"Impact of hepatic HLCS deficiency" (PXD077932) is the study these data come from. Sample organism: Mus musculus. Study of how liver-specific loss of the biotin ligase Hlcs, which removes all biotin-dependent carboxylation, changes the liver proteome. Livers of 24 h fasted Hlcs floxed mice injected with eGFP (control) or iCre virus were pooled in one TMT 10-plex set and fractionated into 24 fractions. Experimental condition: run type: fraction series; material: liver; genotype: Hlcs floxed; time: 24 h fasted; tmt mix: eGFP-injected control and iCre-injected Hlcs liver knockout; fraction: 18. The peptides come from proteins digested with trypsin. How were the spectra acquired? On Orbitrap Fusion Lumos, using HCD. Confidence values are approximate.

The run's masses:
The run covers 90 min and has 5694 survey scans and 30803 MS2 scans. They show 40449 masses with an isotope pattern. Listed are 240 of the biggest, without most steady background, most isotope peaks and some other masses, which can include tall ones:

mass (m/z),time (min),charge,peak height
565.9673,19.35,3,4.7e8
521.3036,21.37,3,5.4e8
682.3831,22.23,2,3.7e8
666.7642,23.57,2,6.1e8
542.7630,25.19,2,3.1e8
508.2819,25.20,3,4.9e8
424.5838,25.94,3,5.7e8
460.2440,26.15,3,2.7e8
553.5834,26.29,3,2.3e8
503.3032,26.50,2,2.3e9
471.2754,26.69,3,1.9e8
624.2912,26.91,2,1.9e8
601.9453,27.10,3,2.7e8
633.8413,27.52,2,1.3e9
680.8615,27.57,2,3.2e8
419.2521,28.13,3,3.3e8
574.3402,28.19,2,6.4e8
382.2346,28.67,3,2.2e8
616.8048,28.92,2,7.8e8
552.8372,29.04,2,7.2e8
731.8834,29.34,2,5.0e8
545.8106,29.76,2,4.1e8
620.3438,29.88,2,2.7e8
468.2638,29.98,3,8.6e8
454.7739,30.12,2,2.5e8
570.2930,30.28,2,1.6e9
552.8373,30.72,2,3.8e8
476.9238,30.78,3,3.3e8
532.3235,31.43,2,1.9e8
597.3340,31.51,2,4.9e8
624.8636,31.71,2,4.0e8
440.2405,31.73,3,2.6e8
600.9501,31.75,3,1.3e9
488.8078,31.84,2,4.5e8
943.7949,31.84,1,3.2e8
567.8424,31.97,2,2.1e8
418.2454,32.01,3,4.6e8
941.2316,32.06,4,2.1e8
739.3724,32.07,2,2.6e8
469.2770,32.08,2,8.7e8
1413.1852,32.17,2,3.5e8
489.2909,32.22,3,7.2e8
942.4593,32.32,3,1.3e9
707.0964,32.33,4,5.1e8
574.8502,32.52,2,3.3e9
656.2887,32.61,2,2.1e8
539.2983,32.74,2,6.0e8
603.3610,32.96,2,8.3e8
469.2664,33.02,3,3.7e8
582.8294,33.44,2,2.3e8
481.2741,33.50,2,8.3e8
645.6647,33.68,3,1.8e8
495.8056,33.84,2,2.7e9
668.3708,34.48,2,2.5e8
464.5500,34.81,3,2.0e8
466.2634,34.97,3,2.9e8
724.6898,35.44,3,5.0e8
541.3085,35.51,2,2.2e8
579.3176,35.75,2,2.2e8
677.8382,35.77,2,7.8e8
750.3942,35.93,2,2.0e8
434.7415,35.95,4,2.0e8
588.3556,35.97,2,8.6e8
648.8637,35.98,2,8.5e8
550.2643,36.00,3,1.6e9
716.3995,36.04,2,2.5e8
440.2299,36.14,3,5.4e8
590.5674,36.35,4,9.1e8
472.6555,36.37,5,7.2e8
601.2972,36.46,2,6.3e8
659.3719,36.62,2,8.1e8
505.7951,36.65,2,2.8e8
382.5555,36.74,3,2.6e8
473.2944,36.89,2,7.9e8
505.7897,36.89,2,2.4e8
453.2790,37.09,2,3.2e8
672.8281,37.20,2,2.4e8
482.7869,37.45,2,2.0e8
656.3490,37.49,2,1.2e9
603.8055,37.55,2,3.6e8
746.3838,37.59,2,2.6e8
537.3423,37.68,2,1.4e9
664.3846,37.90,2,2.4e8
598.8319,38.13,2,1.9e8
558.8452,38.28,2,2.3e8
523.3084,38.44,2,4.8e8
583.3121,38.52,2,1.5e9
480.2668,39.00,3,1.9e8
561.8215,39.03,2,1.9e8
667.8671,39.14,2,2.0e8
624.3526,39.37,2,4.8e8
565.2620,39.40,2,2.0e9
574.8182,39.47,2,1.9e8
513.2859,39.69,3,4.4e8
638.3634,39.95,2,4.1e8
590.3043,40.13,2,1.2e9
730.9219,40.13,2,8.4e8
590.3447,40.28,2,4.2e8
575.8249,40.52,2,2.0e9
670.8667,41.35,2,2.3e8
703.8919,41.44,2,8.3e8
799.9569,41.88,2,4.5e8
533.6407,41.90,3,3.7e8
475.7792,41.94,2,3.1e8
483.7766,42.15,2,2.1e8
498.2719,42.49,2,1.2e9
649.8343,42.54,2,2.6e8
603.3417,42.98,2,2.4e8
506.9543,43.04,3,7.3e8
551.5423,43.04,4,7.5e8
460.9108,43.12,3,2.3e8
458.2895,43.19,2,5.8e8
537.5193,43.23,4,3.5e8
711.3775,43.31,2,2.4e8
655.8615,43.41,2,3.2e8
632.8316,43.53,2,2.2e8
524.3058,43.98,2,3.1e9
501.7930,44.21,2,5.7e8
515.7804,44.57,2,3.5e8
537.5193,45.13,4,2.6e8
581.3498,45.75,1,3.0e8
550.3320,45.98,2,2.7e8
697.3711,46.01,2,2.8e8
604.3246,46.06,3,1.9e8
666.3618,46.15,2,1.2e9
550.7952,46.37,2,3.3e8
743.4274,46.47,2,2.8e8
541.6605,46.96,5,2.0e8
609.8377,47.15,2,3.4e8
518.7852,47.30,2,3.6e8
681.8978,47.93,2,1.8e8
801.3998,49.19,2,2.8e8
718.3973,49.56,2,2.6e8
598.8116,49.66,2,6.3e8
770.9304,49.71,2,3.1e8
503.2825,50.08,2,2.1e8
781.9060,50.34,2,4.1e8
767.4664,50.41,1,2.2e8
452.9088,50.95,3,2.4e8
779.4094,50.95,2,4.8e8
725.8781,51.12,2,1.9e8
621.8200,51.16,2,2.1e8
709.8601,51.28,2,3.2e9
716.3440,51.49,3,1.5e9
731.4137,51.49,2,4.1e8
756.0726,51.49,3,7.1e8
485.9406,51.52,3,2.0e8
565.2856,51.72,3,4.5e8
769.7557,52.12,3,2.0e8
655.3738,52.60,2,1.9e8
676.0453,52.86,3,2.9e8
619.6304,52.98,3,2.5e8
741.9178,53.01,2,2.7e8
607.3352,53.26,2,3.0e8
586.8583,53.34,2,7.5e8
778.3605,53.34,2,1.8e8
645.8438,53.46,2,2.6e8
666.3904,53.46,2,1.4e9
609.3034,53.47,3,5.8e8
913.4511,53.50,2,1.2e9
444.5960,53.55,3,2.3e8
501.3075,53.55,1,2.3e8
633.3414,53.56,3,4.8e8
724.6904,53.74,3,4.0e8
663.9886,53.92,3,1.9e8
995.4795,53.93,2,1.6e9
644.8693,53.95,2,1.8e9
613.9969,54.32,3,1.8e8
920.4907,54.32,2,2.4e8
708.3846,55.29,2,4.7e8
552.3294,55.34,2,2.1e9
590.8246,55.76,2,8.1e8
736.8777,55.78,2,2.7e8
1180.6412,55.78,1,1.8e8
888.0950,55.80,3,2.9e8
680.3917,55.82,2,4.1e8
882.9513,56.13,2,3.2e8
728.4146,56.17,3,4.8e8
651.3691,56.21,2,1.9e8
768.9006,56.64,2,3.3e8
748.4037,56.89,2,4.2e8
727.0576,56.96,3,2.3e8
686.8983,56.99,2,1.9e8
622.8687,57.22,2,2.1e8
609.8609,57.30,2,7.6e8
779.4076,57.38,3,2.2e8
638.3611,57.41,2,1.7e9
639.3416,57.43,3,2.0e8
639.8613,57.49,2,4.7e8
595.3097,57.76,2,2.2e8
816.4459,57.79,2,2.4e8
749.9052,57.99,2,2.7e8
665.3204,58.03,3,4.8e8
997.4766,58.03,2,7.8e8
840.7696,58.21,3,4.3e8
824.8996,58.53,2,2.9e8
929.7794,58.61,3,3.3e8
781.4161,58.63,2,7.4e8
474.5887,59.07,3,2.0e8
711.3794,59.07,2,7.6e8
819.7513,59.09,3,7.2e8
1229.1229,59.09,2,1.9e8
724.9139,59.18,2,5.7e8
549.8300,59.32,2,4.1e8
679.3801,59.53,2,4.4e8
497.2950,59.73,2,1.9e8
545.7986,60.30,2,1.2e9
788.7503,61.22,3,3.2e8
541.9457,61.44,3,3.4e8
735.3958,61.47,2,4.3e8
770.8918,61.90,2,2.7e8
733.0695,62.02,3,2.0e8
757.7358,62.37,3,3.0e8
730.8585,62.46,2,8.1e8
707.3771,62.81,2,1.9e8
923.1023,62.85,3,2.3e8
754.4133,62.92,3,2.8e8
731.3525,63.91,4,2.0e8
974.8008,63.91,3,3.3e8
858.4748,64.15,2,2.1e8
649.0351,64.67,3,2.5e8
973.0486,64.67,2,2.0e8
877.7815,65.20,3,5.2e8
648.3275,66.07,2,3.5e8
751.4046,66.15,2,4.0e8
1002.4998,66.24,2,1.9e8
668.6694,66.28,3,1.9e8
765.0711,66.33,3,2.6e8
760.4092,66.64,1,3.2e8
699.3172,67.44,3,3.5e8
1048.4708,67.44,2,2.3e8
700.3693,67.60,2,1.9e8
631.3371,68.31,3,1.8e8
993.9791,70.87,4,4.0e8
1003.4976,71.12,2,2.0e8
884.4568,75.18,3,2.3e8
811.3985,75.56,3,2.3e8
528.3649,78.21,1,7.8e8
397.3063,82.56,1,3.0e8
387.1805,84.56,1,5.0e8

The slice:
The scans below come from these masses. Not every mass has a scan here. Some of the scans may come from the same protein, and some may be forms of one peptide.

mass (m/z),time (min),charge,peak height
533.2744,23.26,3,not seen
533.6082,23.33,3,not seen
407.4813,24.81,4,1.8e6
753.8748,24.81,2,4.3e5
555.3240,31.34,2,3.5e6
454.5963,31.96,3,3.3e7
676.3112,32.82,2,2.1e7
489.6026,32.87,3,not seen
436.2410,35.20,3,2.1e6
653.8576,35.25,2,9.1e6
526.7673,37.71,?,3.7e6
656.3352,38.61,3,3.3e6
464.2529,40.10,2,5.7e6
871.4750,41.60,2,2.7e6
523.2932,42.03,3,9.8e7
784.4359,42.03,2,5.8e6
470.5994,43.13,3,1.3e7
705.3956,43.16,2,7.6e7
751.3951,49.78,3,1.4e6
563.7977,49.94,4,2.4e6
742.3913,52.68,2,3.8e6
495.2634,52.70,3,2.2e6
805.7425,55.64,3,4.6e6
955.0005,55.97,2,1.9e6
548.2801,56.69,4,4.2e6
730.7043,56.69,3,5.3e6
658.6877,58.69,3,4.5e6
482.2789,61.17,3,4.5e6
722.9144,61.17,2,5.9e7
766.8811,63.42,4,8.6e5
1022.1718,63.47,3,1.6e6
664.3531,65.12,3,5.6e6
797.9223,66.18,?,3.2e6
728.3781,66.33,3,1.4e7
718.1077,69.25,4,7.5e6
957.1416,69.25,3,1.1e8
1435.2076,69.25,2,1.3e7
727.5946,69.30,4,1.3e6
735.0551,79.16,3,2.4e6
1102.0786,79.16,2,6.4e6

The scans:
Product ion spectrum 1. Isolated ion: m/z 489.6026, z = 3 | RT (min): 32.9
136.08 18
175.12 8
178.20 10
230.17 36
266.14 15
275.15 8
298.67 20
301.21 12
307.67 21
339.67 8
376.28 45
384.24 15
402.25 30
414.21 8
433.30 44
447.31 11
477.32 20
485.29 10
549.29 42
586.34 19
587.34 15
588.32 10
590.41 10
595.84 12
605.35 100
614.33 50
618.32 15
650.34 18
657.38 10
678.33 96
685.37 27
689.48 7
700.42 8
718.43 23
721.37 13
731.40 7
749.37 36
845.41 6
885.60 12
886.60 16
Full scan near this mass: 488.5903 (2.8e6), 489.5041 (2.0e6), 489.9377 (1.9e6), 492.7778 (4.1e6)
Fragment ions:
175.12: y(1)
266.14: y(4)(2+)
678.33: y(5)
339.67: y(5)(2+)
749.37: y(6)
605.35: b(3)
718.43: b(4)
845.41: y(7)-17
587.34: b(3)-18
700.42: b(4)-18
230.17: intact tag
Best candidate: (+229.16)-VFEIAM(+15.99)ELNR (prob. 80%)
From: Lipoamide acyltransferase component of branched-chain alpha-keto acid dehydrogenase complex, mitochondrial (Dbt, P53395), if the peptide is right

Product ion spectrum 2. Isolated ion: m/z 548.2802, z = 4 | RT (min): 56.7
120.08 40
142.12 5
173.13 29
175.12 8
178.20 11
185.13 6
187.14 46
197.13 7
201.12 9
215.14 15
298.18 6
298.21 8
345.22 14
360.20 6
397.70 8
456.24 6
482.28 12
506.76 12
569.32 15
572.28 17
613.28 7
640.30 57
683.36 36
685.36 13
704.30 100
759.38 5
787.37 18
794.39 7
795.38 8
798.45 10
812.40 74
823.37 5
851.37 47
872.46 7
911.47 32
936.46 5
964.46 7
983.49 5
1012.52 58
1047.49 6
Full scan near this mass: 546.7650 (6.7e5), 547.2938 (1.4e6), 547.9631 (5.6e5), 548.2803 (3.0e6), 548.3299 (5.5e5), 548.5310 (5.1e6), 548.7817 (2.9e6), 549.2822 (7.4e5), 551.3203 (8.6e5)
Fragment ions:
175.12: y(1)
345.22: y(3)
482.28: y(4)
569.32: y(5)
683.36: y(6)
812.40: y(7)
911.47: y(8)
456.24: y(8)(2+)
1012.52: y(9)
506.76: y(9)(2+)
704.30: b(6)
851.37: b(7)
964.46: b(8)
794.39: y(7)-18
795.38: y(7)-17
397.70: y(7)-18(2+)
640.30: b(6)-64
787.37: b(7)-64
1047.49: b(9)-18
823.37: a(7)
936.46: a(8)
173.13: internal-TV-28
187.14: internal-LT-28
197.13: internal-LT-18
201.12: internal-TV
215.14: internal-LT
120.08: immonium F
Best candidate: M(+15.99)RPSTDFLTITVENSHGLR (prob. 95%)
From: Complement C4-B (C4b, P01029) (or a close relative)

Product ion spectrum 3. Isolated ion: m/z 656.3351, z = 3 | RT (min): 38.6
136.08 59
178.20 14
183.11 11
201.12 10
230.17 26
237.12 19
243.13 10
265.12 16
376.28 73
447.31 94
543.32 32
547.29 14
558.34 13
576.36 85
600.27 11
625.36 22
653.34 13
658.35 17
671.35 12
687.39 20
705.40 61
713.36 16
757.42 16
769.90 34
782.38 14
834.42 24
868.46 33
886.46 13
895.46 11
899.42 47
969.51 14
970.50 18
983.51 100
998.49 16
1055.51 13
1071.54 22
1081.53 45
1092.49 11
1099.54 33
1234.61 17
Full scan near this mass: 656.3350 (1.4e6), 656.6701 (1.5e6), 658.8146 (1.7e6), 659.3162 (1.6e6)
Fragment ions:
376.28: y(1)
447.31: y(2)
576.36: y(3)
705.40: y(4)
868.46: y(5)
969.51: y(6)
769.90: y(11)(2+)
834.42: y(12)(2+)
899.42: b(8)
998.49: b(9)
1099.54: b(10)
558.34: y(3)-18
687.39: y(4)-18
1081.53: b(10)-18
970.50: a(9)
1071.54: a(10)
183.11: internal-VT-18
201.12: internal-VT
237.12: internal-TY-28
243.13: internal-LE
265.12: internal-TY
136.08: immonium Y
230.17: intact tag
Best candidate: ADLEAQRDVTYEEAK(+229.16) (prob. 99%)
From: Ras-related protein Rab-14 (Rab14, Q91V41)

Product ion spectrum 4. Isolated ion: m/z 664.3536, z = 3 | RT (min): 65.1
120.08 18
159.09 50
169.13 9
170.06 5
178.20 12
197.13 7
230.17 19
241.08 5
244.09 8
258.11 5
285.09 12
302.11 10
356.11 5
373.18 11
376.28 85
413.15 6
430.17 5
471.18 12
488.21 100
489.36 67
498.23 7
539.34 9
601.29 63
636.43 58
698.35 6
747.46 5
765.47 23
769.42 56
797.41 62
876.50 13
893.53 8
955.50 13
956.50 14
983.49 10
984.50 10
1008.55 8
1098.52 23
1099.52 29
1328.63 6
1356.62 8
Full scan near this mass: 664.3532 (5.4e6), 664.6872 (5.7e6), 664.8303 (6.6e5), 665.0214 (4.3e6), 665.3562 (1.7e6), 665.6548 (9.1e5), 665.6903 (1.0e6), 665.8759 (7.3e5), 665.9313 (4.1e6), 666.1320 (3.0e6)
Fragment ions:
376.28: y(1)
489.36: y(2)
636.43: y(3)
765.47: y(4)
893.53: y(5)
1008.55: y(6)
373.18: b(3)
488.21: b(4)
601.29: b(5)
698.35: b(6)
797.41: b(7)
983.49: b(8)
1098.52: b(9)
747.46: y(4)-18
876.50: y(5)-17
471.18: b(4)-17
769.42: a(7)
955.50: a(8)
169.13: internal-PV-28
197.13: internal-PV
244.09: internal-DQ
258.11: internal-QE
302.11: internal-WD
430.17: internal-WDQ
498.23: internal-PVWD
120.08: immonium F
159.09: immonium W
230.17: intact tag
956.50: a(8) isotope
984.50: b(8) isotope
1099.52: b(9) isotope
Best candidate: RTDDIPVWDQEFLK(+229.16) (prob. 99%)
From: S-phase kinase-associated protein 1 (Skp1, Q9WTX5)

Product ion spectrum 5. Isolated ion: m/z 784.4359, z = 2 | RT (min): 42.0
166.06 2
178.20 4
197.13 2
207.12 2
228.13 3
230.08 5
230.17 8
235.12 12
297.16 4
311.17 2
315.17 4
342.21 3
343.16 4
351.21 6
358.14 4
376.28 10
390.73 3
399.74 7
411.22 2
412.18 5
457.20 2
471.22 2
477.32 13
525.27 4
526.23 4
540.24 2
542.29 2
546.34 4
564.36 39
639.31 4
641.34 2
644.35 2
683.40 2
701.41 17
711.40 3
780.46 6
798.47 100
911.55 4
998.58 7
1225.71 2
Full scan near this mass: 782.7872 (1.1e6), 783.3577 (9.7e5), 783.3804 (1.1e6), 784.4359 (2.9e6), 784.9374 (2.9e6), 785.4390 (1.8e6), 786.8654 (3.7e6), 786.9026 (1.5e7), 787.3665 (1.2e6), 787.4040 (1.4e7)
Fragment ions:
376.28: y(1)
477.32: y(2)
564.36: y(3)
701.41: y(4)
798.47: y(5)
911.55: y(6)
998.58: y(7)
1225.71: y(10)
228.13: b(3)
343.16: b(4)
457.20: b(6)
546.34: y(3)-18
683.40: y(4)-18
780.46: y(5)-18
711.40: y(12)-18(2+)
639.31: b(8)-18
315.17: a(4)
207.12: internal-PH-28
230.08: internal-DGG
235.12: internal-PH
230.17: intact tag
Best candidate: GAVDGGLSIPHSTK(+229.16) (prob. 99%)
From: Large ribosomal subunit protein uL18 (Rpl5, P47962)

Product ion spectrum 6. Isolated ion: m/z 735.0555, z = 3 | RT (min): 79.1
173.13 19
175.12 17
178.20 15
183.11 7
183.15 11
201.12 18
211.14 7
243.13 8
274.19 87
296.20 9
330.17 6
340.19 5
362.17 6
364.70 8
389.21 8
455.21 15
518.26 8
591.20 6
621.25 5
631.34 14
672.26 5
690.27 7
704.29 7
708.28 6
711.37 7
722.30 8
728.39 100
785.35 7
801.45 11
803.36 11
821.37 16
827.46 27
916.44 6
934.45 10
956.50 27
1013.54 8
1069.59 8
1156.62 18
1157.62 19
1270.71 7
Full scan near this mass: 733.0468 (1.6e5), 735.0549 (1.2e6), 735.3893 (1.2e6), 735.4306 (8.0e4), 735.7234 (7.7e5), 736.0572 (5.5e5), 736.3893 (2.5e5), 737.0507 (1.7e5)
Fragment ions:
175.12: y(1)
274.19: y(2)
389.21: y(3)
518.26: y(4)
631.34: y(5)
728.39: y(6)
364.70: y(6)(2+)
827.46: y(7)
956.50: y(8)
1069.59: y(9)
1156.62: y(10)
201.12: b(2)
722.30: b(7)
821.37: b(8)
934.45: b(9)
711.37: y(6)-17
183.11: b(2)-18
704.29: b(7)-18
803.36: b(8)-18
916.44: b(9)-18
173.13: a(2)
183.15: internal-PL-28
211.14: internal-PL
243.13: internal-LE
330.17: internal-SLE
340.19: internal-PLE
362.17: internal-DFV
455.21: internal-PLED
1157.62: y(10) isotope
Best candidate: LSSGDDFVLLSLEVPLEDVR (prob. 99%)
From: Complement C4-B (C4b, P01029) (or a close relative)

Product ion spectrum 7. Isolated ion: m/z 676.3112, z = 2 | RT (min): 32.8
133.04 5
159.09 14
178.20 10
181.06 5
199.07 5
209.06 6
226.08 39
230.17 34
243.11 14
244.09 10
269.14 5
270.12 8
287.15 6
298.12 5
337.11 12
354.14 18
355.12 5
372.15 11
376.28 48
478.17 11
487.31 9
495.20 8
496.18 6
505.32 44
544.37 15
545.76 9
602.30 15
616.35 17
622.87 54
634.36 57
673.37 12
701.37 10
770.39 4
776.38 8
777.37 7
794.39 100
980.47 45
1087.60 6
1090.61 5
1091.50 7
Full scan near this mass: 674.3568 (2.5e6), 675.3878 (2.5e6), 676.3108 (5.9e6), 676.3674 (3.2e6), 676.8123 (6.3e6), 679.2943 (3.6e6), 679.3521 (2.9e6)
Fragment ions:
376.28: y(1)
505.32: y(2)
634.36: y(3)
794.39: y(4)
980.47: y(5)
244.09: b(2)
372.15: b(3)
487.31: y(2)-18
616.35: y(3)-18
776.38: y(4)-18
777.37: y(4)-17
1091.50: y(6)-17
545.76: y(6)-18(2+)
226.08: b(2)-18
354.14: b(3)-18
355.12: b(3)-17
243.11: internal-NQ
133.04: immonium C(cam)
159.09: immonium W
230.17: intact tag
Best candidate: ENQWC(+57.02)EEK(+229.16) (prob. 99%)
From: S-phase kinase-associated protein 1 (Skp1, Q9WTX5)

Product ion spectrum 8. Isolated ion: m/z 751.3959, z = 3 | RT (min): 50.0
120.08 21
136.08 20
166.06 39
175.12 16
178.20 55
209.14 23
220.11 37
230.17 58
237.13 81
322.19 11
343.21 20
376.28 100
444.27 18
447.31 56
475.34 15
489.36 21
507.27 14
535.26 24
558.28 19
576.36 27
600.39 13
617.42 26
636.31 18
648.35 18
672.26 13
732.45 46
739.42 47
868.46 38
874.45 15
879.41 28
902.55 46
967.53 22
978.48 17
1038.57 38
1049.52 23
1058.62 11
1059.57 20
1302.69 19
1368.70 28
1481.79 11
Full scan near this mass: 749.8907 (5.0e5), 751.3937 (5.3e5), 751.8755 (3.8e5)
Fragment ions:
376.28: y(1)
447.31: y(2)
576.36: y(3)
739.42: y(4)
868.46: y(5)
967.53: y(6)
1038.57: y(7)
1368.70: y(10)
1481.79: y(11)
237.13: b(2)
535.26: b(5)
558.28: b(10)(2+)
209.14: a(2)
507.27: a(5)
648.35: internal-PNSVHI
136.08: immonium Y
230.17: intact tag
Best candidate: VHPNSVHIC(+57.02)AVAVEYEAK(+229.16) (prob. 99%)
From: NADPH--cytochrome P450 reductase (Por, P37040)

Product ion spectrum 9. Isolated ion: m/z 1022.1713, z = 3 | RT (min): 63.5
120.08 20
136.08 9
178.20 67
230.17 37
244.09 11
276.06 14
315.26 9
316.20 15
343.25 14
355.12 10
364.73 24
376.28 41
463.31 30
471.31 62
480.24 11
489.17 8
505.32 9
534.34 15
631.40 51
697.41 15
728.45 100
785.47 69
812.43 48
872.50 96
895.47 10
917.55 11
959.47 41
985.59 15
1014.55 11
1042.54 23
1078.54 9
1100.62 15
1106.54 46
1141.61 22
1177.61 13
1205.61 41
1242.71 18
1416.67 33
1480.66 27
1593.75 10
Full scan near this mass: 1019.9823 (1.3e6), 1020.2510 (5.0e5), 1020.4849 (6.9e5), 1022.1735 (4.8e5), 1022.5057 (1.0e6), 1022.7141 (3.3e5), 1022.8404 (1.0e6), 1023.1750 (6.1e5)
Fragment ions:
376.28: y(1)
463.31: y(2)
534.34: y(3)
631.40: y(4)
316.20: y(4)(2+)
728.45: y(5)
364.73: y(5)(2+)
785.47: y(6)
872.50: y(7)
985.59: y(8)
1100.62: y(9)
343.25: b(1)
471.31: b(2)
697.41: b(4)
812.43: b(5)
959.47: b(6)
1106.54: b(7)
1205.61: b(8)
1480.66: b(10)
1593.75: b(11)
895.47: b(6)-64
1042.54: b(7)-64
1141.61: b(8)-64
1416.67: b(10)-64
315.26: a(1)
1078.54: a(7)
1177.61: a(8)
244.09: internal-NE
276.06: internal-C(+57.02)D
489.17: internal-PEDM(+15.99)
120.08: immonium F
230.17: intact tag
Best candidate: (+229.16)-IQPEDM(+15.99)FVC(+57.02)DINEQDISGPPASK(+229.16) (prob. 99%)
From: Methylthioribulose-1-phosphate dehydratase (Apip, Q9WVQ5)

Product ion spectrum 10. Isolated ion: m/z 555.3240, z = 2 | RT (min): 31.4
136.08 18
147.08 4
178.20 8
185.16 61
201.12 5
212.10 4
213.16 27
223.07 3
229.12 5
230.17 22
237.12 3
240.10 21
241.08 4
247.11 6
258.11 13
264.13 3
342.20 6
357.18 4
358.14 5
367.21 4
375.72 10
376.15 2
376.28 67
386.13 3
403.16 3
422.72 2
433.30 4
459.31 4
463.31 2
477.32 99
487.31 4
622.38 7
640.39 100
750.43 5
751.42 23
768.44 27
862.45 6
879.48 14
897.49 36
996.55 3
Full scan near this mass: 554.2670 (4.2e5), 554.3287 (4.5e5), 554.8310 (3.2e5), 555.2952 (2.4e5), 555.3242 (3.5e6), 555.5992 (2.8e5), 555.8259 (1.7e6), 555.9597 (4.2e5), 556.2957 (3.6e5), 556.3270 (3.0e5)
Fragment ions:
376.28: y(1)
477.32: y(2)
640.39: y(3)
768.44: y(4)
897.49: y(5)
996.55: y(6)
213.16: b(2)
342.20: b(3)
459.31: y(2)-18
622.38: y(3)-18
750.43: y(4)-18
751.42: y(4)-17
375.72: y(4)-18(2+)
879.48: y(5)-18
185.16: a(2)
201.12: internal-VE-28
229.12: internal-VE
240.10: internal-EQ-18
258.11: internal-EQ
357.18: internal-VEQ
136.08: immonium Y
230.17: intact tag
Best candidate: LVEQYTK(+229.16) (prob. 99%)
From: Splicing factor 3A subunit 1 (Sf3a1, Q8K4Z5)

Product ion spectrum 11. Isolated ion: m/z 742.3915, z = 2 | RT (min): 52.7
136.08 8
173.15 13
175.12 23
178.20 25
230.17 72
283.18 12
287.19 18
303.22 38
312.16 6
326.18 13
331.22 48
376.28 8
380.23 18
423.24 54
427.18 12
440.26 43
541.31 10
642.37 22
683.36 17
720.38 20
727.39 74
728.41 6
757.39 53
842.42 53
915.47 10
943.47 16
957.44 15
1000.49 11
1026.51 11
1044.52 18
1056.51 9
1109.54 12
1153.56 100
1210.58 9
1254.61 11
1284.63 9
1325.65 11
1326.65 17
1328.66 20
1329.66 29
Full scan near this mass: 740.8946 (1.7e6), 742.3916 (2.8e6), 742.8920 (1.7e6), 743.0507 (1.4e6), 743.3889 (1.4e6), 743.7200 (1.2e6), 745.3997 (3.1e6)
Fragment ions:
175.12: y(1)
440.26: y(4)
541.31: y(5)
727.39: y(6)
842.42: y(7)
957.44: y(8)
1056.51: y(9)
1153.56: y(10)
331.22: b(1)
642.37: b(4)
757.39: b(5)
943.47: b(6)
1044.52: b(7)
326.18: y(3)-17
423.24: y(4)-17
1026.51: b(7)-18
303.22: a(1)
915.47: a(6)
312.16: internal-PVD
427.18: internal-PVDD
230.17: intact tag
Best candidate: (+229.16)-TPVDDWTPPAR (prob. 99%)
From: E3 ubiquitin/ISG15 ligase TRIM25 (Trim25, Q61510)

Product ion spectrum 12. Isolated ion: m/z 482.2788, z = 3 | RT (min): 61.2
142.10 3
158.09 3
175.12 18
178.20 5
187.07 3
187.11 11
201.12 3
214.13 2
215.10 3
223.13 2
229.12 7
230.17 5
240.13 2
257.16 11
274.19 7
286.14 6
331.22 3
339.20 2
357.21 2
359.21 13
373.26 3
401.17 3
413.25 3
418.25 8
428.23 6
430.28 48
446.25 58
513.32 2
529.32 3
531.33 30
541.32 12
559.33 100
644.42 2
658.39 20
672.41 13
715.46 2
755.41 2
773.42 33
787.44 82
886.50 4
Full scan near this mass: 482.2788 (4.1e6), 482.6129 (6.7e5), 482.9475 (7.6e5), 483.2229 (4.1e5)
Fragment ions:
175.12: y(1)
274.19: y(2)
373.26: y(3)
430.28: y(4)
658.39: y(6)
773.42: y(7)
359.21: b(1)
446.25: b(2)
559.33: b(3)
672.41: b(4)
787.44: b(5)
886.50: b(6)
158.09: y(1)-17
257.16: y(2)-17
413.25: y(4)-17
755.41: y(7)-18
428.23: b(2)-18
541.32: b(3)-18
331.22: a(1)
418.25: a(2)
531.33: a(3)
644.42: a(4)
187.07: internal-EG
187.11: internal-DV-28
201.12: internal-SI
215.10: internal-DV
229.12: internal-ID
286.14: internal-VEG
401.17: internal-DVEG
230.17: intact tag
Best candidate: (+229.16)-ESIIDVEGVVR (prob. 99%)
From: Aspartate--tRNA ligase, cytoplasmic (Dars1, Q922B2)

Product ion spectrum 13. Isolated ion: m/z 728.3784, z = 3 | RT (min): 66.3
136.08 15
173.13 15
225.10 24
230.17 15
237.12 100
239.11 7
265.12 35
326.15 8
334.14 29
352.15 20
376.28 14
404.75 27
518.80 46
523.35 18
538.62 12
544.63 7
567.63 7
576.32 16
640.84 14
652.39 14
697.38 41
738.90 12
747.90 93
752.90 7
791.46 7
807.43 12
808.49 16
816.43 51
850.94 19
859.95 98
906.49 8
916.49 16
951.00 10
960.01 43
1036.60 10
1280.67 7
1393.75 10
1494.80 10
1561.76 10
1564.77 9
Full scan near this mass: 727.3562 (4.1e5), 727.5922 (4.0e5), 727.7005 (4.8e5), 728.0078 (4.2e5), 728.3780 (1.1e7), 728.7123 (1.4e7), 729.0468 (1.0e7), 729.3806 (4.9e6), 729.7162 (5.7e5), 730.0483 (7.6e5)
Fragment ions:
376.28: y(1)
523.35: y(2)
652.39: y(3)
808.49: y(4)
404.75: y(4)(2+)
1036.60: y(6)
518.80: y(6)(2+)
576.32: y(7)(2+)
1280.67: y(8)
640.84: y(8)(2+)
1393.75: y(9)
697.38: y(9)(2+)
1494.80: y(10)
747.90: y(10)(2+)
816.43: y(11)(2+)
859.95: y(12)(2+)
916.49: y(13)(2+)
960.01: y(14)(2+)
265.12: b(2)
352.15: b(3)
791.46: y(4)-17
906.49: y(5)-17
738.90: y(10)-18(2+)
807.43: y(11)-18(2+)
850.94: y(12)-18(2+)
951.00: y(14)-18(2+)
334.14: b(3)-18
237.12: a(2)
225.10: internal-SH
239.11: internal-HT
326.15: internal-SHT
136.08: immonium Y
230.17: intact tag
Best candidate: TYSISHTLEDLDREFK(+229.16) (prob. 99%)
From: UDP-glucuronosyltransferase 1A9 (Ugt1a9, Q62452)

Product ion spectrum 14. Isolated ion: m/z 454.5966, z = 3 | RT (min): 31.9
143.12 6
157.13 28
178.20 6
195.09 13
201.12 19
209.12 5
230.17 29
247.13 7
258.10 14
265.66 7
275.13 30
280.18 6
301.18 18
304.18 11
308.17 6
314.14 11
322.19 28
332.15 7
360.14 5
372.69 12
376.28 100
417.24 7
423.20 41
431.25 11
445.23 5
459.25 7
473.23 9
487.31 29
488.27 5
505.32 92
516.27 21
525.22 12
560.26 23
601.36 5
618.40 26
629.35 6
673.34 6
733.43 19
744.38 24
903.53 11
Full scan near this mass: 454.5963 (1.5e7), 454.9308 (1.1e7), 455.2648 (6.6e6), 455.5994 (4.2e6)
Fragment ions:
376.28: y(1)
505.32: y(2)
618.40: y(3)
733.43: y(4)
903.53: y(6)
322.19: b(3)
459.25: b(4)
516.27: b(5)
629.35: b(6)
744.38: b(7)
372.69: b(7)(2+)
487.31: y(2)-18
304.18: b(3)-18
157.13: a(2)
431.25: a(4)
488.27: a(5)
601.36: a(6)
195.09: internal-HG
247.13: internal-HH-28
275.13: internal-HH
308.17: internal-HGI
332.15: internal-HHG
423.20: internal-HGID
445.23: internal-LHHG
230.17: intact tag
Best candidate: ALHHGIDLEK(+229.16) (prob. 99%)
From: Aspartate--tRNA ligase, cytoplasmic (Dars1, Q922B2)

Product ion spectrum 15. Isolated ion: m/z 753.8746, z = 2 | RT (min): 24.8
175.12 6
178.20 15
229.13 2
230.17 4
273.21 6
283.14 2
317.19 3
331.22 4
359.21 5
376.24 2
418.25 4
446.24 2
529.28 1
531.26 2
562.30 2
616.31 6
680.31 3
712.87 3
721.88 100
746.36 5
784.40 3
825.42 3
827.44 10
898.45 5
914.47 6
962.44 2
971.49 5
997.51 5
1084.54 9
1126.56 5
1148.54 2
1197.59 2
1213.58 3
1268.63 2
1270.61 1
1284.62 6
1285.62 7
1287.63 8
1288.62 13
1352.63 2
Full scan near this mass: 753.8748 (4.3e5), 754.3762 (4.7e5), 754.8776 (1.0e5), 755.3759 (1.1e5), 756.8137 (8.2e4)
Fragment ions:
175.12: y(1)
317.19: y(3)
827.44: y(8)
914.47: y(9)
531.26: y(10)(2+)
1148.54: y(11)
359.21: b(1)
446.24: b(2)
680.31: b(4)
962.44: b(7)
229.13: y(2)-17
997.51: y(10)-64
1084.54: y(11)-64
529.28: b(3)-64
616.31: b(4)-64
784.40: b(6)-64
898.45: b(7)-64
1126.56: b(9)-64
1197.59: b(10)-64
1268.63: b(11)-64
331.22: a(1)
418.25: a(2)
721.88: p-64(2+)
230.17: intact tag
Best candidate: (+229.16)-ESM(+15.99)SPANVEAAR (prob. 99%)
From: Rab11 family-interacting protein 1 (Rab11fip1, Q9D620)

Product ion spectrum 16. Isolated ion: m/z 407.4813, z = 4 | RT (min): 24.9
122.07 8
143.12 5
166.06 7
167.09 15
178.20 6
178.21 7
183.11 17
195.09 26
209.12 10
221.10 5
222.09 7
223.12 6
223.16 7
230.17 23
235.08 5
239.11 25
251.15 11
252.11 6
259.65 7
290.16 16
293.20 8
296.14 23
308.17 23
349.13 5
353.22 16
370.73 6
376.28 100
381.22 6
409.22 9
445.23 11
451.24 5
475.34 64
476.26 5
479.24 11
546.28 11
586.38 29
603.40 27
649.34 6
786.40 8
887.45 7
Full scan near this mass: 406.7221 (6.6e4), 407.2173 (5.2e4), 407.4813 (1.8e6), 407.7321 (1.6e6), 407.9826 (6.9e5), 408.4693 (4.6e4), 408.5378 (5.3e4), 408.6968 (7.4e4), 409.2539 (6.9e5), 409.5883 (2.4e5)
Fragment ions:
376.28: y(1)
475.34: y(2)
603.40: y(3)
370.73: y(4)(2+)
239.11: b(2)
296.14: b(3)
409.22: b(4)
546.28: b(5)
887.45: b(8)
586.38: y(3)-17
476.26: y(6)-17(2+)
221.10: b(2)-18
381.22: a(4)
167.09: internal-HG-28
195.09: internal-HG
223.16: internal-LH-28
251.15: internal-LH
252.11: internal-NH
308.17: internal-HGL
445.23: internal-HGLH
479.24: internal-HLNN
230.17: intact tag
Best candidate: THGLHLNNHQVK(+229.16) (prob. 99%)
From: Complement C4-B (C4b, P01029)

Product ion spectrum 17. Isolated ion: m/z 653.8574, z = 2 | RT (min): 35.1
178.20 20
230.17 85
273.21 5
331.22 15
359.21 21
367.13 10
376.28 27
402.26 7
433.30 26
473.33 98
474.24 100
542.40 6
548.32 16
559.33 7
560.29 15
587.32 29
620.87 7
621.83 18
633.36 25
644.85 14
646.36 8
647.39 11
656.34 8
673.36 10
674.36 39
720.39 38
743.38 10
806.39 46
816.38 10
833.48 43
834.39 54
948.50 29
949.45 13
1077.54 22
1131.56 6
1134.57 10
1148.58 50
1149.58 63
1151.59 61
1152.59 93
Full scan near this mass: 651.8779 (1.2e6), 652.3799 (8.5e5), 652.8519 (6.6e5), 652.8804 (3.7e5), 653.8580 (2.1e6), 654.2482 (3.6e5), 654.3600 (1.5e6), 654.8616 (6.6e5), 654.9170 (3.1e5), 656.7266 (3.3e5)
Fragment ions:
376.28: y(1)
473.33: y(2)
633.36: y(3)
720.39: y(4)
833.48: y(5)
948.50: y(6)
359.21: b(1)
474.24: b(2)
587.32: b(3)
674.36: b(4)
834.39: b(5)
656.34: b(4)-18
816.38: b(5)-18
331.22: a(1)
559.33: a(3)
646.36: a(4)
806.39: a(5)
644.85: p-18(2+)
230.17: intact tag
Best candidate: (+229.16)-EDLSC(+57.02)PK(+229.16) (prob. 99%)
From: Complement C4-B (C4b, P01029) (or a close relative)

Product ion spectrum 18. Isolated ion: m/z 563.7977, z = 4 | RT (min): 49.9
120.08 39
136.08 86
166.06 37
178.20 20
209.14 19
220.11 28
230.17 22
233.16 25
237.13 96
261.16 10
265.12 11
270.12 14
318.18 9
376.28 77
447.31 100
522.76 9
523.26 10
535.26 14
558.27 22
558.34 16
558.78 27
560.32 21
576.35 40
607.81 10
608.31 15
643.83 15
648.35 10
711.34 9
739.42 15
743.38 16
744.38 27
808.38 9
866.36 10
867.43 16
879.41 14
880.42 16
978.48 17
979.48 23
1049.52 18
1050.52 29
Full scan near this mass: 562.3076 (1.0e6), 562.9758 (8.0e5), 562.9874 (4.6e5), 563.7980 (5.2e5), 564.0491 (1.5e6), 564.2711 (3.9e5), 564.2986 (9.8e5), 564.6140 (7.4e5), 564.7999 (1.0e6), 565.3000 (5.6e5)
The same neutral mass as scan 8, at another charge and at about the same time. Recurring here: that scan's b(2), b(5), b(10)(2+), y(1), y(2), y(3) and y(4).
Fragment ions:
376.28: y(1)
447.31: y(2)
576.35: y(3)
739.42: y(4)
237.13: b(2)
535.26: b(5)
522.76: b(9)(2+)
558.27: b(10)(2+)
607.81: b(11)(2+)
558.34: y(3)-18
209.14: a(2)
648.35: internal-PNSVHI
136.08: immonium Y
230.17: intact tag
523.26: b(9)(2+) isotope
558.78: b(10)(2+) isotope
Best candidate: VHPNSVHIC(+57.02)AVAVEYEAK(+229.16) (prob. 99%)
From: NADPH--cytochrome P450 reductase (Por, P37040)

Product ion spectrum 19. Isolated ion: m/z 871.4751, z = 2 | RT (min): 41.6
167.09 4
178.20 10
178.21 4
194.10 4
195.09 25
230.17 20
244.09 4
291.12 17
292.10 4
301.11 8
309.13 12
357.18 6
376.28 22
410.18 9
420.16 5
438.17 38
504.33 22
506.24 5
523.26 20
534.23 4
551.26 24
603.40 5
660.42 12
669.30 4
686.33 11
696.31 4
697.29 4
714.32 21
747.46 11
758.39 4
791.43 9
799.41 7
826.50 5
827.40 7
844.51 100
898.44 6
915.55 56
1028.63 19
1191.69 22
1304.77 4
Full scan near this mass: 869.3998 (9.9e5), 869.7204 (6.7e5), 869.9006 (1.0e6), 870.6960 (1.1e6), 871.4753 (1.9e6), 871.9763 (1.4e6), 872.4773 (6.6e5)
Fragment ions:
376.28: y(1)
504.33: y(2)
603.40: y(3)
660.42: y(4)
747.46: y(5)
844.51: y(6)
915.55: y(7)
1028.63: y(8)
1191.69: y(9)
1304.77: y(10)
195.09: b(2)
309.13: b(3)
438.17: b(4)
551.26: b(5)
714.32: b(6)
827.40: b(7)
898.44: b(8)
826.50: y(6)-18
291.12: b(3)-18
292.10: b(3)-17
420.16: b(4)-18
534.23: b(5)-17
696.31: b(6)-18
697.29: b(6)-17
167.09: a(2)
410.18: a(4)
523.26: a(5)
686.33: a(6)
799.41: a(7)
244.09: internal-NE
301.11: internal-GNE
357.18: internal-NEI
230.17: intact tag
Best candidate: HGNEIYIAPSGVQK(+229.16) (prob. 99%)
From: Methylthioribulose-1-phosphate dehydratase (Apip, Q9WVQ5)

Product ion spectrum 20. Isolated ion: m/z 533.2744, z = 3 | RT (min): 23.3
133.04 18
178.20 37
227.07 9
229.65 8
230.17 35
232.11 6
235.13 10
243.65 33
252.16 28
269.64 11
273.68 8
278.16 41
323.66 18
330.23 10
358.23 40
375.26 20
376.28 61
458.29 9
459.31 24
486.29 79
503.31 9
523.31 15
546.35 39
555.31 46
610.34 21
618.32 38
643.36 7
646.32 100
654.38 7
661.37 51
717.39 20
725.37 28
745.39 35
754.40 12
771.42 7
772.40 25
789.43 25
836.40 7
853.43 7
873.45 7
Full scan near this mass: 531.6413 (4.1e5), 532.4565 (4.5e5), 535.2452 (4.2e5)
Fragment ions:
376.28: y(1)
523.31: y(2)
610.34: y(3)
725.37: y(4)
853.43: y(5)
358.23: b(1)
486.29: b(2)
646.32: b(3)
745.39: b(4)
873.45: b(5)
459.31: y(2)-64
546.35: y(3)-64
661.37: y(4)-64
789.43: y(5)-64
836.40: y(5)-17
330.23: a(1)
458.29: a(2)
618.32: a(3)
717.39: a(4)
133.04: immonium C(cam)
230.17: intact tag
Best candidate: (+229.16)-QQC(+57.02)VQDSM(+15.99)K(+229.16) (prob. 99%)
From: E3 ubiquitin/ISG15 ligase TRIM25 (Trim25, Q61510)

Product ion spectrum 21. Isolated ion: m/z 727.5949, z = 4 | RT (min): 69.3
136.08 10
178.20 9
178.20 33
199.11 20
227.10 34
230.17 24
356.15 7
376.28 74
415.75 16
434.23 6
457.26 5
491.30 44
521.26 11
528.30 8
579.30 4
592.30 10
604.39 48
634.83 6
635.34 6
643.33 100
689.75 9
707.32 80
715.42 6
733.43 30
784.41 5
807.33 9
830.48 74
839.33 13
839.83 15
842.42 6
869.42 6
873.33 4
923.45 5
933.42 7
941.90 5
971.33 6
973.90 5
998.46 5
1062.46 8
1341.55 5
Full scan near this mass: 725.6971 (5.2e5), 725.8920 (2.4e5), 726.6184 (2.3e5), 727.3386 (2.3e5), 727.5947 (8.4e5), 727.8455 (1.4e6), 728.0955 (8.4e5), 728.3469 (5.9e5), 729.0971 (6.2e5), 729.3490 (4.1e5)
Fragment ions:
376.28: y(1)
491.30: y(2)
604.39: y(3)
733.43: y(4)
830.48: y(5)
415.75: y(5)(2+)
784.41: y(12)(2+)
923.45: y(14)(2+)
434.23: b(2)
521.26: b(3)
592.30: b(4)
707.32: b(5)
933.42: b(7)
1062.46: b(8)
715.42: y(4)-18
457.26: b(3)-64
528.30: b(4)-64
643.33: b(5)-64
869.42: b(7)-64
998.46: b(8)-64
199.11: internal-PE-28
227.10: internal-PE
356.15: internal-PEE
136.08: immonium Y
230.17: intact tag
Best candidate: (+229.16)-GM(+15.99)SADPEEYDLADLSSLPEIDK(+229.16) with a calcium ion in place of two protons (+37.947 Da); the site is not settled (prob. 90%)
From: NADPH--cytochrome P450 reductase (Por, P37040)

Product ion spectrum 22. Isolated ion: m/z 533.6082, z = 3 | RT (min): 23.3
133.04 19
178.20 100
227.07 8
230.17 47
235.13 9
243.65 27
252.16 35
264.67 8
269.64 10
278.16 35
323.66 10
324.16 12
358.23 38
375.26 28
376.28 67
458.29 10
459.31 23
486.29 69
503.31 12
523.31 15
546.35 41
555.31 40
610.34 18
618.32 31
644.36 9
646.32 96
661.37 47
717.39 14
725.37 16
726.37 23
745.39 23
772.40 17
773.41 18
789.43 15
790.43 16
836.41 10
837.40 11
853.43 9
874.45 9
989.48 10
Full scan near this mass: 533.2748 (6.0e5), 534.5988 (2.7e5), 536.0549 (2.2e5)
Fragment ions:
376.28: y(1)
523.31: y(2)
610.34: y(3)
725.37: y(4)
853.43: y(5)
358.23: b(1)
486.29: b(2)
646.32: b(3)
745.39: b(4)
459.31: y(2)-64
546.35: y(3)-64
661.37: y(4)-64
789.43: y(5)-64
836.41: y(5)-17
458.29: a(2)
618.32: a(3)
717.39: a(4)
133.04: immonium C(cam)
230.17: intact tag
726.37: y(4) isotope
790.43: y(5)-64 isotope
Best candidate: (+229.16)-QQC(+57.02)VQDSM(+15.99)K(+229.16) picked at isotope +1 (prob. 99%)
From: E3 ubiquitin/ISG15 ligase TRIM25 (Trim25, Q61510)

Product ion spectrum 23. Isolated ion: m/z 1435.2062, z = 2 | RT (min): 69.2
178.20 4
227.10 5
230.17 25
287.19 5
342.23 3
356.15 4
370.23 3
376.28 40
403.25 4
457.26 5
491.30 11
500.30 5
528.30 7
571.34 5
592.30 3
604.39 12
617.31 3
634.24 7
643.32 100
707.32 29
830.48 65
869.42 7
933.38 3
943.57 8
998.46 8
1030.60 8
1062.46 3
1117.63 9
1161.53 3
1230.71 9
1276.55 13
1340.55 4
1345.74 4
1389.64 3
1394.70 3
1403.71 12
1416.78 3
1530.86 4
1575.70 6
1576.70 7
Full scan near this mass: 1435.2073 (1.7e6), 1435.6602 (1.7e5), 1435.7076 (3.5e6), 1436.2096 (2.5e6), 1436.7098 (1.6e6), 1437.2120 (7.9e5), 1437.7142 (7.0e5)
Relative to scan 21, this peptide measures about 37.95 Da lighter. Recurring here: scan 21's b(4), b(5), b(8), y(1), y(2), y(3) and y(5).
Fragment ions:
376.28: y(1)
491.30: y(2)
604.39: y(3)
830.48: y(5)
943.57: y(6)
1030.60: y(7)
1117.63: y(8)
1230.71: y(9)
1345.74: y(10)
1416.78: y(11)
287.19: b(1)
592.30: b(4)
707.32: b(5)
1062.46: b(8)
1340.55: b(10)
370.23: b(2)-64
457.26: b(3)-64
528.30: b(4)-64
643.32: b(5)-64
869.42: b(7)-64
998.46: b(8)-64
1161.53: b(9)-64
1276.55: b(10)-64
1389.64: b(11)-64
1575.70: b(13)-64
227.10: internal-PE
356.15: internal-PEE
634.24: internal-PEEYD
230.17: intact tag
1576.70: b(13)-64 isotope
Best candidate: (+229.16)-GM(+15.99)SADPEEYDLADLSSLPEIDK(+229.16) (prob. 99%)
From: NADPH--cytochrome P450 reductase (Por, P37040)

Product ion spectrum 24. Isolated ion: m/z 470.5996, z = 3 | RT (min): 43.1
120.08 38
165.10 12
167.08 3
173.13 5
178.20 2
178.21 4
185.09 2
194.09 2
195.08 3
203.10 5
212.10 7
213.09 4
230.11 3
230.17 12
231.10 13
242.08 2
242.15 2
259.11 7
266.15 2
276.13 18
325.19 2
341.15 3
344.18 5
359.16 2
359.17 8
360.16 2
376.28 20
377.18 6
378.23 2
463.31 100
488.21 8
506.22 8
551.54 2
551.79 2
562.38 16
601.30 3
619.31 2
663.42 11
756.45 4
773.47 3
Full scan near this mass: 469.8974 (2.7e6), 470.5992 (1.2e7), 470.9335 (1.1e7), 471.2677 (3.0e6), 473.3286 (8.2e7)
Fragment ions:
376.28: y(1)
463.31: y(2)
562.38: y(3)
663.42: y(4)
276.13: b(2)
377.18: b(3)
506.22: b(4)
619.31: b(5)
773.47: y(5)-18
259.11: b(2)-17
359.17: b(3)-18
360.16: b(3)-17
488.21: b(4)-18
601.30: b(5)-18
203.10: internal-TE-28
212.10: internal-QT-18
213.09: internal-TE-18
230.11: internal-QT
231.10: internal-TE
242.15: internal-IQ
341.15: internal-QTE-18
344.18: internal-TEI
359.16: internal-QTE
120.08: immonium F
230.17: intact tag
Best candidate: FQTEIQTVSK(+229.16) (prob. 99%)
From: Aspartate--tRNA ligase, cytoplasmic (Dars1, Q922B2)

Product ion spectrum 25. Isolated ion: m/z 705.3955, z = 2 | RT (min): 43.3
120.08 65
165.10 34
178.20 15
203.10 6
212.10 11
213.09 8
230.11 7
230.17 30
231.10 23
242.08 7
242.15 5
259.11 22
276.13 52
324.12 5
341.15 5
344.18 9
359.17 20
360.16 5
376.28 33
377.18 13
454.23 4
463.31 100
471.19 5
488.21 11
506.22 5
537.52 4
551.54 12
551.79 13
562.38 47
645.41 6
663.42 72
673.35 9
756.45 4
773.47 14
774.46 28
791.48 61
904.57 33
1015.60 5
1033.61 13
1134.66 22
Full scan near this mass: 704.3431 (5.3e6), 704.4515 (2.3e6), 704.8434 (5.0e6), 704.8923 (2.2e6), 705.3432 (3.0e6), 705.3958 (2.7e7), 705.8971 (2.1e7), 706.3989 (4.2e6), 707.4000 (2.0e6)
The same neutral mass as scan 24, at another charge and at about the same time. Recurring here: scan 24's b(2), b(3), b(4), y(1), y(2), y(3) and y(4).
Fragment ions:
376.28: y(1)
463.31: y(2)
562.38: y(3)
663.42: y(4)
791.48: y(5)
904.57: y(6)
1033.61: y(7)
1134.66: y(8)
276.13: b(2)
377.18: b(3)
506.22: b(4)
645.41: y(4)-18
773.47: y(5)-18
774.46: y(5)-17
1015.60: y(7)-18
259.11: b(2)-17
359.17: b(3)-18
360.16: b(3)-17
488.21: b(4)-18
203.10: internal-TE-28
212.10: internal-QT-18
213.09: internal-TE-18
230.11: internal-QT
231.10: internal-TE
242.15: internal-IQ
344.18: internal-TEI
120.08: immonium F
230.17: intact tag
Best candidate: FQTEIQTVSK(+229.16) (prob. 99%)
From: Aspartate--tRNA ligase, cytoplasmic (Dars1, Q922B2)

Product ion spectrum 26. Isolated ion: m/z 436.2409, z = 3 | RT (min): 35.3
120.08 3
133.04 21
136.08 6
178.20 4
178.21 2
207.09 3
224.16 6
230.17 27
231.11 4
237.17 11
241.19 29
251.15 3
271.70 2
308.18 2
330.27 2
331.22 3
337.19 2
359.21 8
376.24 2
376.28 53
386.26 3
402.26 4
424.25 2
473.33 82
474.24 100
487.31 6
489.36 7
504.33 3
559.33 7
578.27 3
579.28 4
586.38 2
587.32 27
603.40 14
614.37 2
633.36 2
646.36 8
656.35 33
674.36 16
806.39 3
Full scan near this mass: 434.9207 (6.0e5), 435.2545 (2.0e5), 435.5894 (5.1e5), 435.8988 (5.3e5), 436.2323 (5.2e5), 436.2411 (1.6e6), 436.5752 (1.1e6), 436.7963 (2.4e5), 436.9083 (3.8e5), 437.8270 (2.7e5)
Same neutral mass as scan 17, at another charge and at about the same time. Recurring here: scan 17's b(1), b(2), b(3), b(4), y(1), y(2) and y(3).
Fragment ions:
376.28: y(1)
473.33: y(2)
237.17: y(2)(2+)
633.36: y(3)
359.21: b(1)
474.24: b(2)
587.32: b(3)
674.36: b(4)
656.35: b(4)-18
331.22: a(1)
559.33: a(3)
646.36: a(4)
133.04: immonium C(cam)
230.17: intact tag
Best candidate: (+229.16)-EDLSC(+57.02)PK(+229.16) (prob. 99%)
From: Complement C4-B (C4b, P01029) (or a close relative)

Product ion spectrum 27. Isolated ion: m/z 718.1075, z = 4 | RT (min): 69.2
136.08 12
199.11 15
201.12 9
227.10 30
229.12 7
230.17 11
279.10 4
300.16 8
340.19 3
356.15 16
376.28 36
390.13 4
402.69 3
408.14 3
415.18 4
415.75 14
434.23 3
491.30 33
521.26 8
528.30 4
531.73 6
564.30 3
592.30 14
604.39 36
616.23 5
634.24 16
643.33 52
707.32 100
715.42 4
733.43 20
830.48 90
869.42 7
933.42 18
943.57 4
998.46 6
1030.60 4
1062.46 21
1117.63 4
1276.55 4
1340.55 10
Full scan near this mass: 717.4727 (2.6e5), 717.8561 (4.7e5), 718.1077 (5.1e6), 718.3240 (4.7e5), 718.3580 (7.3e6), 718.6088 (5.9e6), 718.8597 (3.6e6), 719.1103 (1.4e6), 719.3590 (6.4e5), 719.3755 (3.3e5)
Same neutral mass as scan 23, in a different charge state and at about the same time. The peaks in common include scan 23's b(10), y(1), y(2), y(3), y(5), y(6), y(7) and y(8).
Fragment ions:
376.28: y(1)
491.30: y(2)
604.39: y(3)
733.43: y(4)
830.48: y(5)
415.75: y(5)(2+)
943.57: y(6)
1030.60: y(7)
1117.63: y(8)
434.23: b(2)
521.26: b(3)
592.30: b(4)
707.32: b(5)
933.42: b(7)
1062.46: b(8)
1340.55: b(10)
715.42: y(4)-18
528.30: b(4)-64
643.33: b(5)-64
869.42: b(7)-64
998.46: b(8)-64
1276.55: b(10)-64
564.30: a(4)
199.11: internal-PE-28
201.12: internal-LS
227.10: internal-PE
229.12: internal-DL
279.10: internal-YD
300.16: internal-DLA
340.19: internal-LPE
356.15: internal-PEE
390.13: internal-EYD-18
408.14: internal-EYD
415.18: internal-DLAD
634.24: internal-PEEYD
136.08: immonium Y
230.17: intact tag
Best candidate: (+229.16)-GM(+15.99)SADPEEYDLADLSSLPEIDK(+229.16) (prob. 99%)
From: NADPH--cytochrome P450 reductase (Por, P37040)

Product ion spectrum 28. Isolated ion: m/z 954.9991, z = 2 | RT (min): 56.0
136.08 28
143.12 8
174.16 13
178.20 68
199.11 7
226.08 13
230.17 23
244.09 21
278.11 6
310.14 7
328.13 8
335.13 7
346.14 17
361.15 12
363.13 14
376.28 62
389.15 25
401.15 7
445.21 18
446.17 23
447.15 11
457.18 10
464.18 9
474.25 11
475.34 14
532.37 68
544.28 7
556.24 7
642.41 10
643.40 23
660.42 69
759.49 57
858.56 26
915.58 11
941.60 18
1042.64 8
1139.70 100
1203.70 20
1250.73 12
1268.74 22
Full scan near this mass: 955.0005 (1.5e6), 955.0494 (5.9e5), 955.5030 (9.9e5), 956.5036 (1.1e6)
Fragment ions:
376.28: y(1)
475.34: y(2)
532.37: y(3)
660.42: y(4)
759.49: y(5)
858.56: y(6)
1203.70: y(9)
244.09: b(2)
464.18: b(4)
642.41: y(4)-18
643.40: y(4)-17
941.60: y(7)-64
1042.64: y(8)-64
1139.70: y(9)-64
1268.74: y(10)-64
226.08: b(2)-18
389.15: b(3)-18
446.17: b(4)-18
447.15: b(4)-17
199.11: internal-PT
278.11: internal-NY
328.13: internal-PTM(+15.99)-18
335.13: internal-NYG
346.14: internal-PTM(+15.99)
445.21: internal-PTM(+15.99)V
544.28: internal-PTM(+15.99)VV
136.08: immonium Y
230.17: intact tag
Best candidate: ENYGIEPTM(+15.99)VVQGVK(+229.16) (prob. 98%)
From: Ubiquitin-like modifier-activating enzyme 6 (Uba6, Q8C7R4)

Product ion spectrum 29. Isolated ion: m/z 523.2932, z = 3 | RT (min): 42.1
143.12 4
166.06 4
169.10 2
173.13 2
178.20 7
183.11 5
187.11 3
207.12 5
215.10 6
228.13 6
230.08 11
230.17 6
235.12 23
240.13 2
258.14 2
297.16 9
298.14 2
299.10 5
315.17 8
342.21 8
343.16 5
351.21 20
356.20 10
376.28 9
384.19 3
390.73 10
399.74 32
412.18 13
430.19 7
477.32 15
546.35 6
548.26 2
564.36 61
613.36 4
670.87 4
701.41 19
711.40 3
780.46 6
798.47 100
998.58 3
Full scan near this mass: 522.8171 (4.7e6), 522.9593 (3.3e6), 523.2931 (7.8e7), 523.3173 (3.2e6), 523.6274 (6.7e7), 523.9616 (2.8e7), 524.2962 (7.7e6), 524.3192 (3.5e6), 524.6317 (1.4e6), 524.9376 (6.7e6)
Same neutral mass as scan 5, in a different charge state and at about the same time. The peaks in common include that scan's b(3), b(4), y(1), y(2), y(3), y(4), y(5) and y(7).
Fragment ions:
376.28: y(1)
477.32: y(2)
564.36: y(3)
701.41: y(4)
351.21: y(4)(2+)
798.47: y(5)
399.74: y(5)(2+)
998.58: y(7)
613.36: y(10)(2+)
670.87: y(11)(2+)
228.13: b(3)
343.16: b(4)
546.35: y(3)-18
342.21: y(4)-18(2+)
780.46: y(5)-18
390.73: y(5)-18(2+)
711.40: y(12)-18(2+)
315.17: a(4)
187.11: internal-VD-28
207.12: internal-PH-28
215.10: internal-VD
230.08: internal-DGG
235.12: internal-PH
240.13: internal-GLS-18
258.14: internal-GLS
230.17: intact tag
Best candidate: GAVDGGLSIPHSTK(+229.16) (prob. 99%)
From: Large ribosomal subunit protein uL18 (Rpl5, P47962)

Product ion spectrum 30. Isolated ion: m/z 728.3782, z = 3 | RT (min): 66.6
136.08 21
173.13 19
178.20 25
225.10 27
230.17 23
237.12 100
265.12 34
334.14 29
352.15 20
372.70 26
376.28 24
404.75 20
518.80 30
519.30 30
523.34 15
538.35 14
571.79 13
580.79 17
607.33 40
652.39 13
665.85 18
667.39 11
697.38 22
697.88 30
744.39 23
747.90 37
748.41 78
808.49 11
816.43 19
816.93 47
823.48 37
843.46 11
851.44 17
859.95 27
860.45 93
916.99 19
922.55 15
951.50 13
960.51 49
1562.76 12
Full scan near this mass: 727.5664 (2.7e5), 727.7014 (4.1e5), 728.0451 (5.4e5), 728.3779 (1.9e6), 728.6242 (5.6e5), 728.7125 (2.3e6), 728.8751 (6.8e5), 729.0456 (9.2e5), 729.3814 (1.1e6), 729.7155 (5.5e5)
Same precursor as scan 13 and at about the same time. The peaks in common include scan 13's y(3), y(4), y(4)(2+), y(6)(2+), y(9)(2+), y(10)(2+), y(11)(2+) and y(12)(2+).
Fragment ions:
376.28: y(1)
523.34: y(2)
652.39: y(3)
808.49: y(4)
404.75: y(4)(2+)
518.80: y(6)(2+)
697.38: y(9)(2+)
747.90: y(10)(2+)
816.43: y(11)(2+)
859.95: y(12)(2+)
265.12: b(2)
352.15: b(3)
951.50: y(14)-17(2+)
334.14: b(3)-18
237.12: a(2)
225.10: internal-SH
136.08: immonium Y
230.17: intact tag
519.30: y(6)(2+) isotope
697.88: y(9)(2+) isotope
Best candidate: TYSISHTLEDLDREFK(+229.16) (prob. 99%)
From: UDP-glucuronosyltransferase 1A9 (Ugt1a9, Q62452)

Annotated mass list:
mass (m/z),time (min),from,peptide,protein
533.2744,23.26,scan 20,(+229.16)-QQC(+57.02)VQDSM(+15.99)K(+229.16),Trim25
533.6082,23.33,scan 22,(+229.16)-QQC(+57.02)VQDSM(+15.99)K(+229.16) picked at isotope +1,Trim25
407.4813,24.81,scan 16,THGLHLNNHQVK(+229.16),C4b
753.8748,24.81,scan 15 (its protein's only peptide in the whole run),(+229.16)-ESM(+15.99)SPANVEAAR,Rab11fip1 (rests on one peptide)
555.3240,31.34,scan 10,LVEQYTK(+229.16),Sf3a1
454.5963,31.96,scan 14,ALHHGIDLEK(+229.16),Dars1
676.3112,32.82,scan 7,ENQWC(+57.02)EEK(+229.16),Skp1
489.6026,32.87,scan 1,(+229.16)-VFEIAM(+15.99)ELNR (uncertain),"Dbt, if the peptide is right"
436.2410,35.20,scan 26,(+229.16)-EDLSC(+57.02)PK(+229.16),C4b (or a close relative)
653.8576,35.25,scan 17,(+229.16)-EDLSC(+57.02)PK(+229.16),C4b (or a close relative)
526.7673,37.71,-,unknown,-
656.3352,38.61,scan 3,ADLEAQRDVTYEEAK(+229.16),Rab14
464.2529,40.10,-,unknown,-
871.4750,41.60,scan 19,HGNEIYIAPSGVQK(+229.16),Apip
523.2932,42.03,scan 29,GAVDGGLSIPHSTK(+229.16),Rpl5
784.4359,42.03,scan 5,GAVDGGLSIPHSTK(+229.16),Rpl5
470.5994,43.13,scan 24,FQTEIQTVSK(+229.16),Dars1
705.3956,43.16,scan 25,FQTEIQTVSK(+229.16),Dars1
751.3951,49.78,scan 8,VHPNSVHIC(+57.02)AVAVEYEAK(+229.16),Por
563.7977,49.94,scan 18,VHPNSVHIC(+57.02)AVAVEYEAK(+229.16),Por
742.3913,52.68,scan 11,(+229.16)-TPVDDWTPPAR,Trim25
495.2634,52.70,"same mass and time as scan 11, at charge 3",(+229.16)-TPVDDWTPPAR,Trim25
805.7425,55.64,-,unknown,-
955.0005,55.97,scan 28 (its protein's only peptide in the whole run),ENYGIEPTM(+15.99)VVQGVK(+229.16),Uba6 (rests on one peptide)
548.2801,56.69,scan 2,M(+15.99)RPSTDFLTITVENSHGLR,C4b (or a close relative)
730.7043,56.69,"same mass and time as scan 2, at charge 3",M(+15.99)RPSTDFLTITVENSHGLR,C4b (or a close relative)
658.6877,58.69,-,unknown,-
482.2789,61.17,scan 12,(+229.16)-ESIIDVEGVVR,Dars1
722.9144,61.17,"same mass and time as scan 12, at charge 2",(+229.16)-ESIIDVEGVVR,Dars1
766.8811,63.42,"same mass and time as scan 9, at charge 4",(+229.16)-IQPEDM(+15.99)FVC(+57.02)DINEQDISGPPASK(+229.16),Apip
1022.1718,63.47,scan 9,(+229.16)-IQPEDM(+15.99)FVC(+57.02)DINEQDISGPPASK(+229.16),Apip
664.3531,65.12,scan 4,RTDDIPVWDQEFLK(+229.16),Skp1
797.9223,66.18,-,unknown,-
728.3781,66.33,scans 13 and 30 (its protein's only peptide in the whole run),TYSISHTLEDLDREFK(+229.16),Ugt1a9 (rests on one peptide)
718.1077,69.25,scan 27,(+229.16)-GM(+15.99)SADPEEYDLADLSSLPEIDK(+229.16),Por
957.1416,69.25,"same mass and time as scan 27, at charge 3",(+229.16)-GM(+15.99)SADPEEYDLADLSSLPEIDK(+229.16),Por
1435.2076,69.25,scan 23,(+229.16)-GM(+15.99)SADPEEYDLADLSSLPEIDK(+229.16),Por
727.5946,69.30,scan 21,(+229.16)-GM(+15.99)SADPEEYDLADLSSLPEIDK(+229.16) with a calcium ion in place of two protons (+37.947 Da) (unlocalised),Por
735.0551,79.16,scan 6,LSSGDDFVLLSLEVPLEDVR,C4b (or a close relative)
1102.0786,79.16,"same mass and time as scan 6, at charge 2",LSSGDDFVLLSLEVPLEDVR,C4b (or a close relative)

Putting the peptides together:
- Scans 2, 6, 16, 17 and 26: 4 peptides of Complement C4-B (C4b, P01029). These scans cover residues 74-93, 165-183, 663-669 and 1337-1348 of its 1738 residues. 3 of the peptides could also come from a close relative.
- Scans 4 and 7: 2 peptides of S-phase kinase-associated protein 1 (Skp1, Q9WTX5). These scans cover residues 81-94 and 156-163 of its 163 residues.
- Scans 8, 18, 21, 23 and 27: 2 peptides of NADPH--cytochrome P450 reductase (Por, P37040). These scans cover residues 109-130 and 464-481 of its 678 residues.
- Scans 9 and 19: 2 peptides of Methylthioribulose-1-phosphate dehydratase (Apip, Q9WVQ5). These scans cover residues 51-64 and 67-89 of its 241 residues.
- Scans 11, 20 and 22: 2 peptides of E3 ubiquitin/ISG15 ligase TRIM25 (Trim25, Q61510). These scans cover residues 84-94 and 226-234 of its 634 residues.
- Scans 12, 14, 24 and 25: 3 peptides of Aspartate--tRNA ligase, cytoplasmic (Dars1, Q922B2). These scans cover residues 111-121, 321-330 and 442-451 of its 501 residues.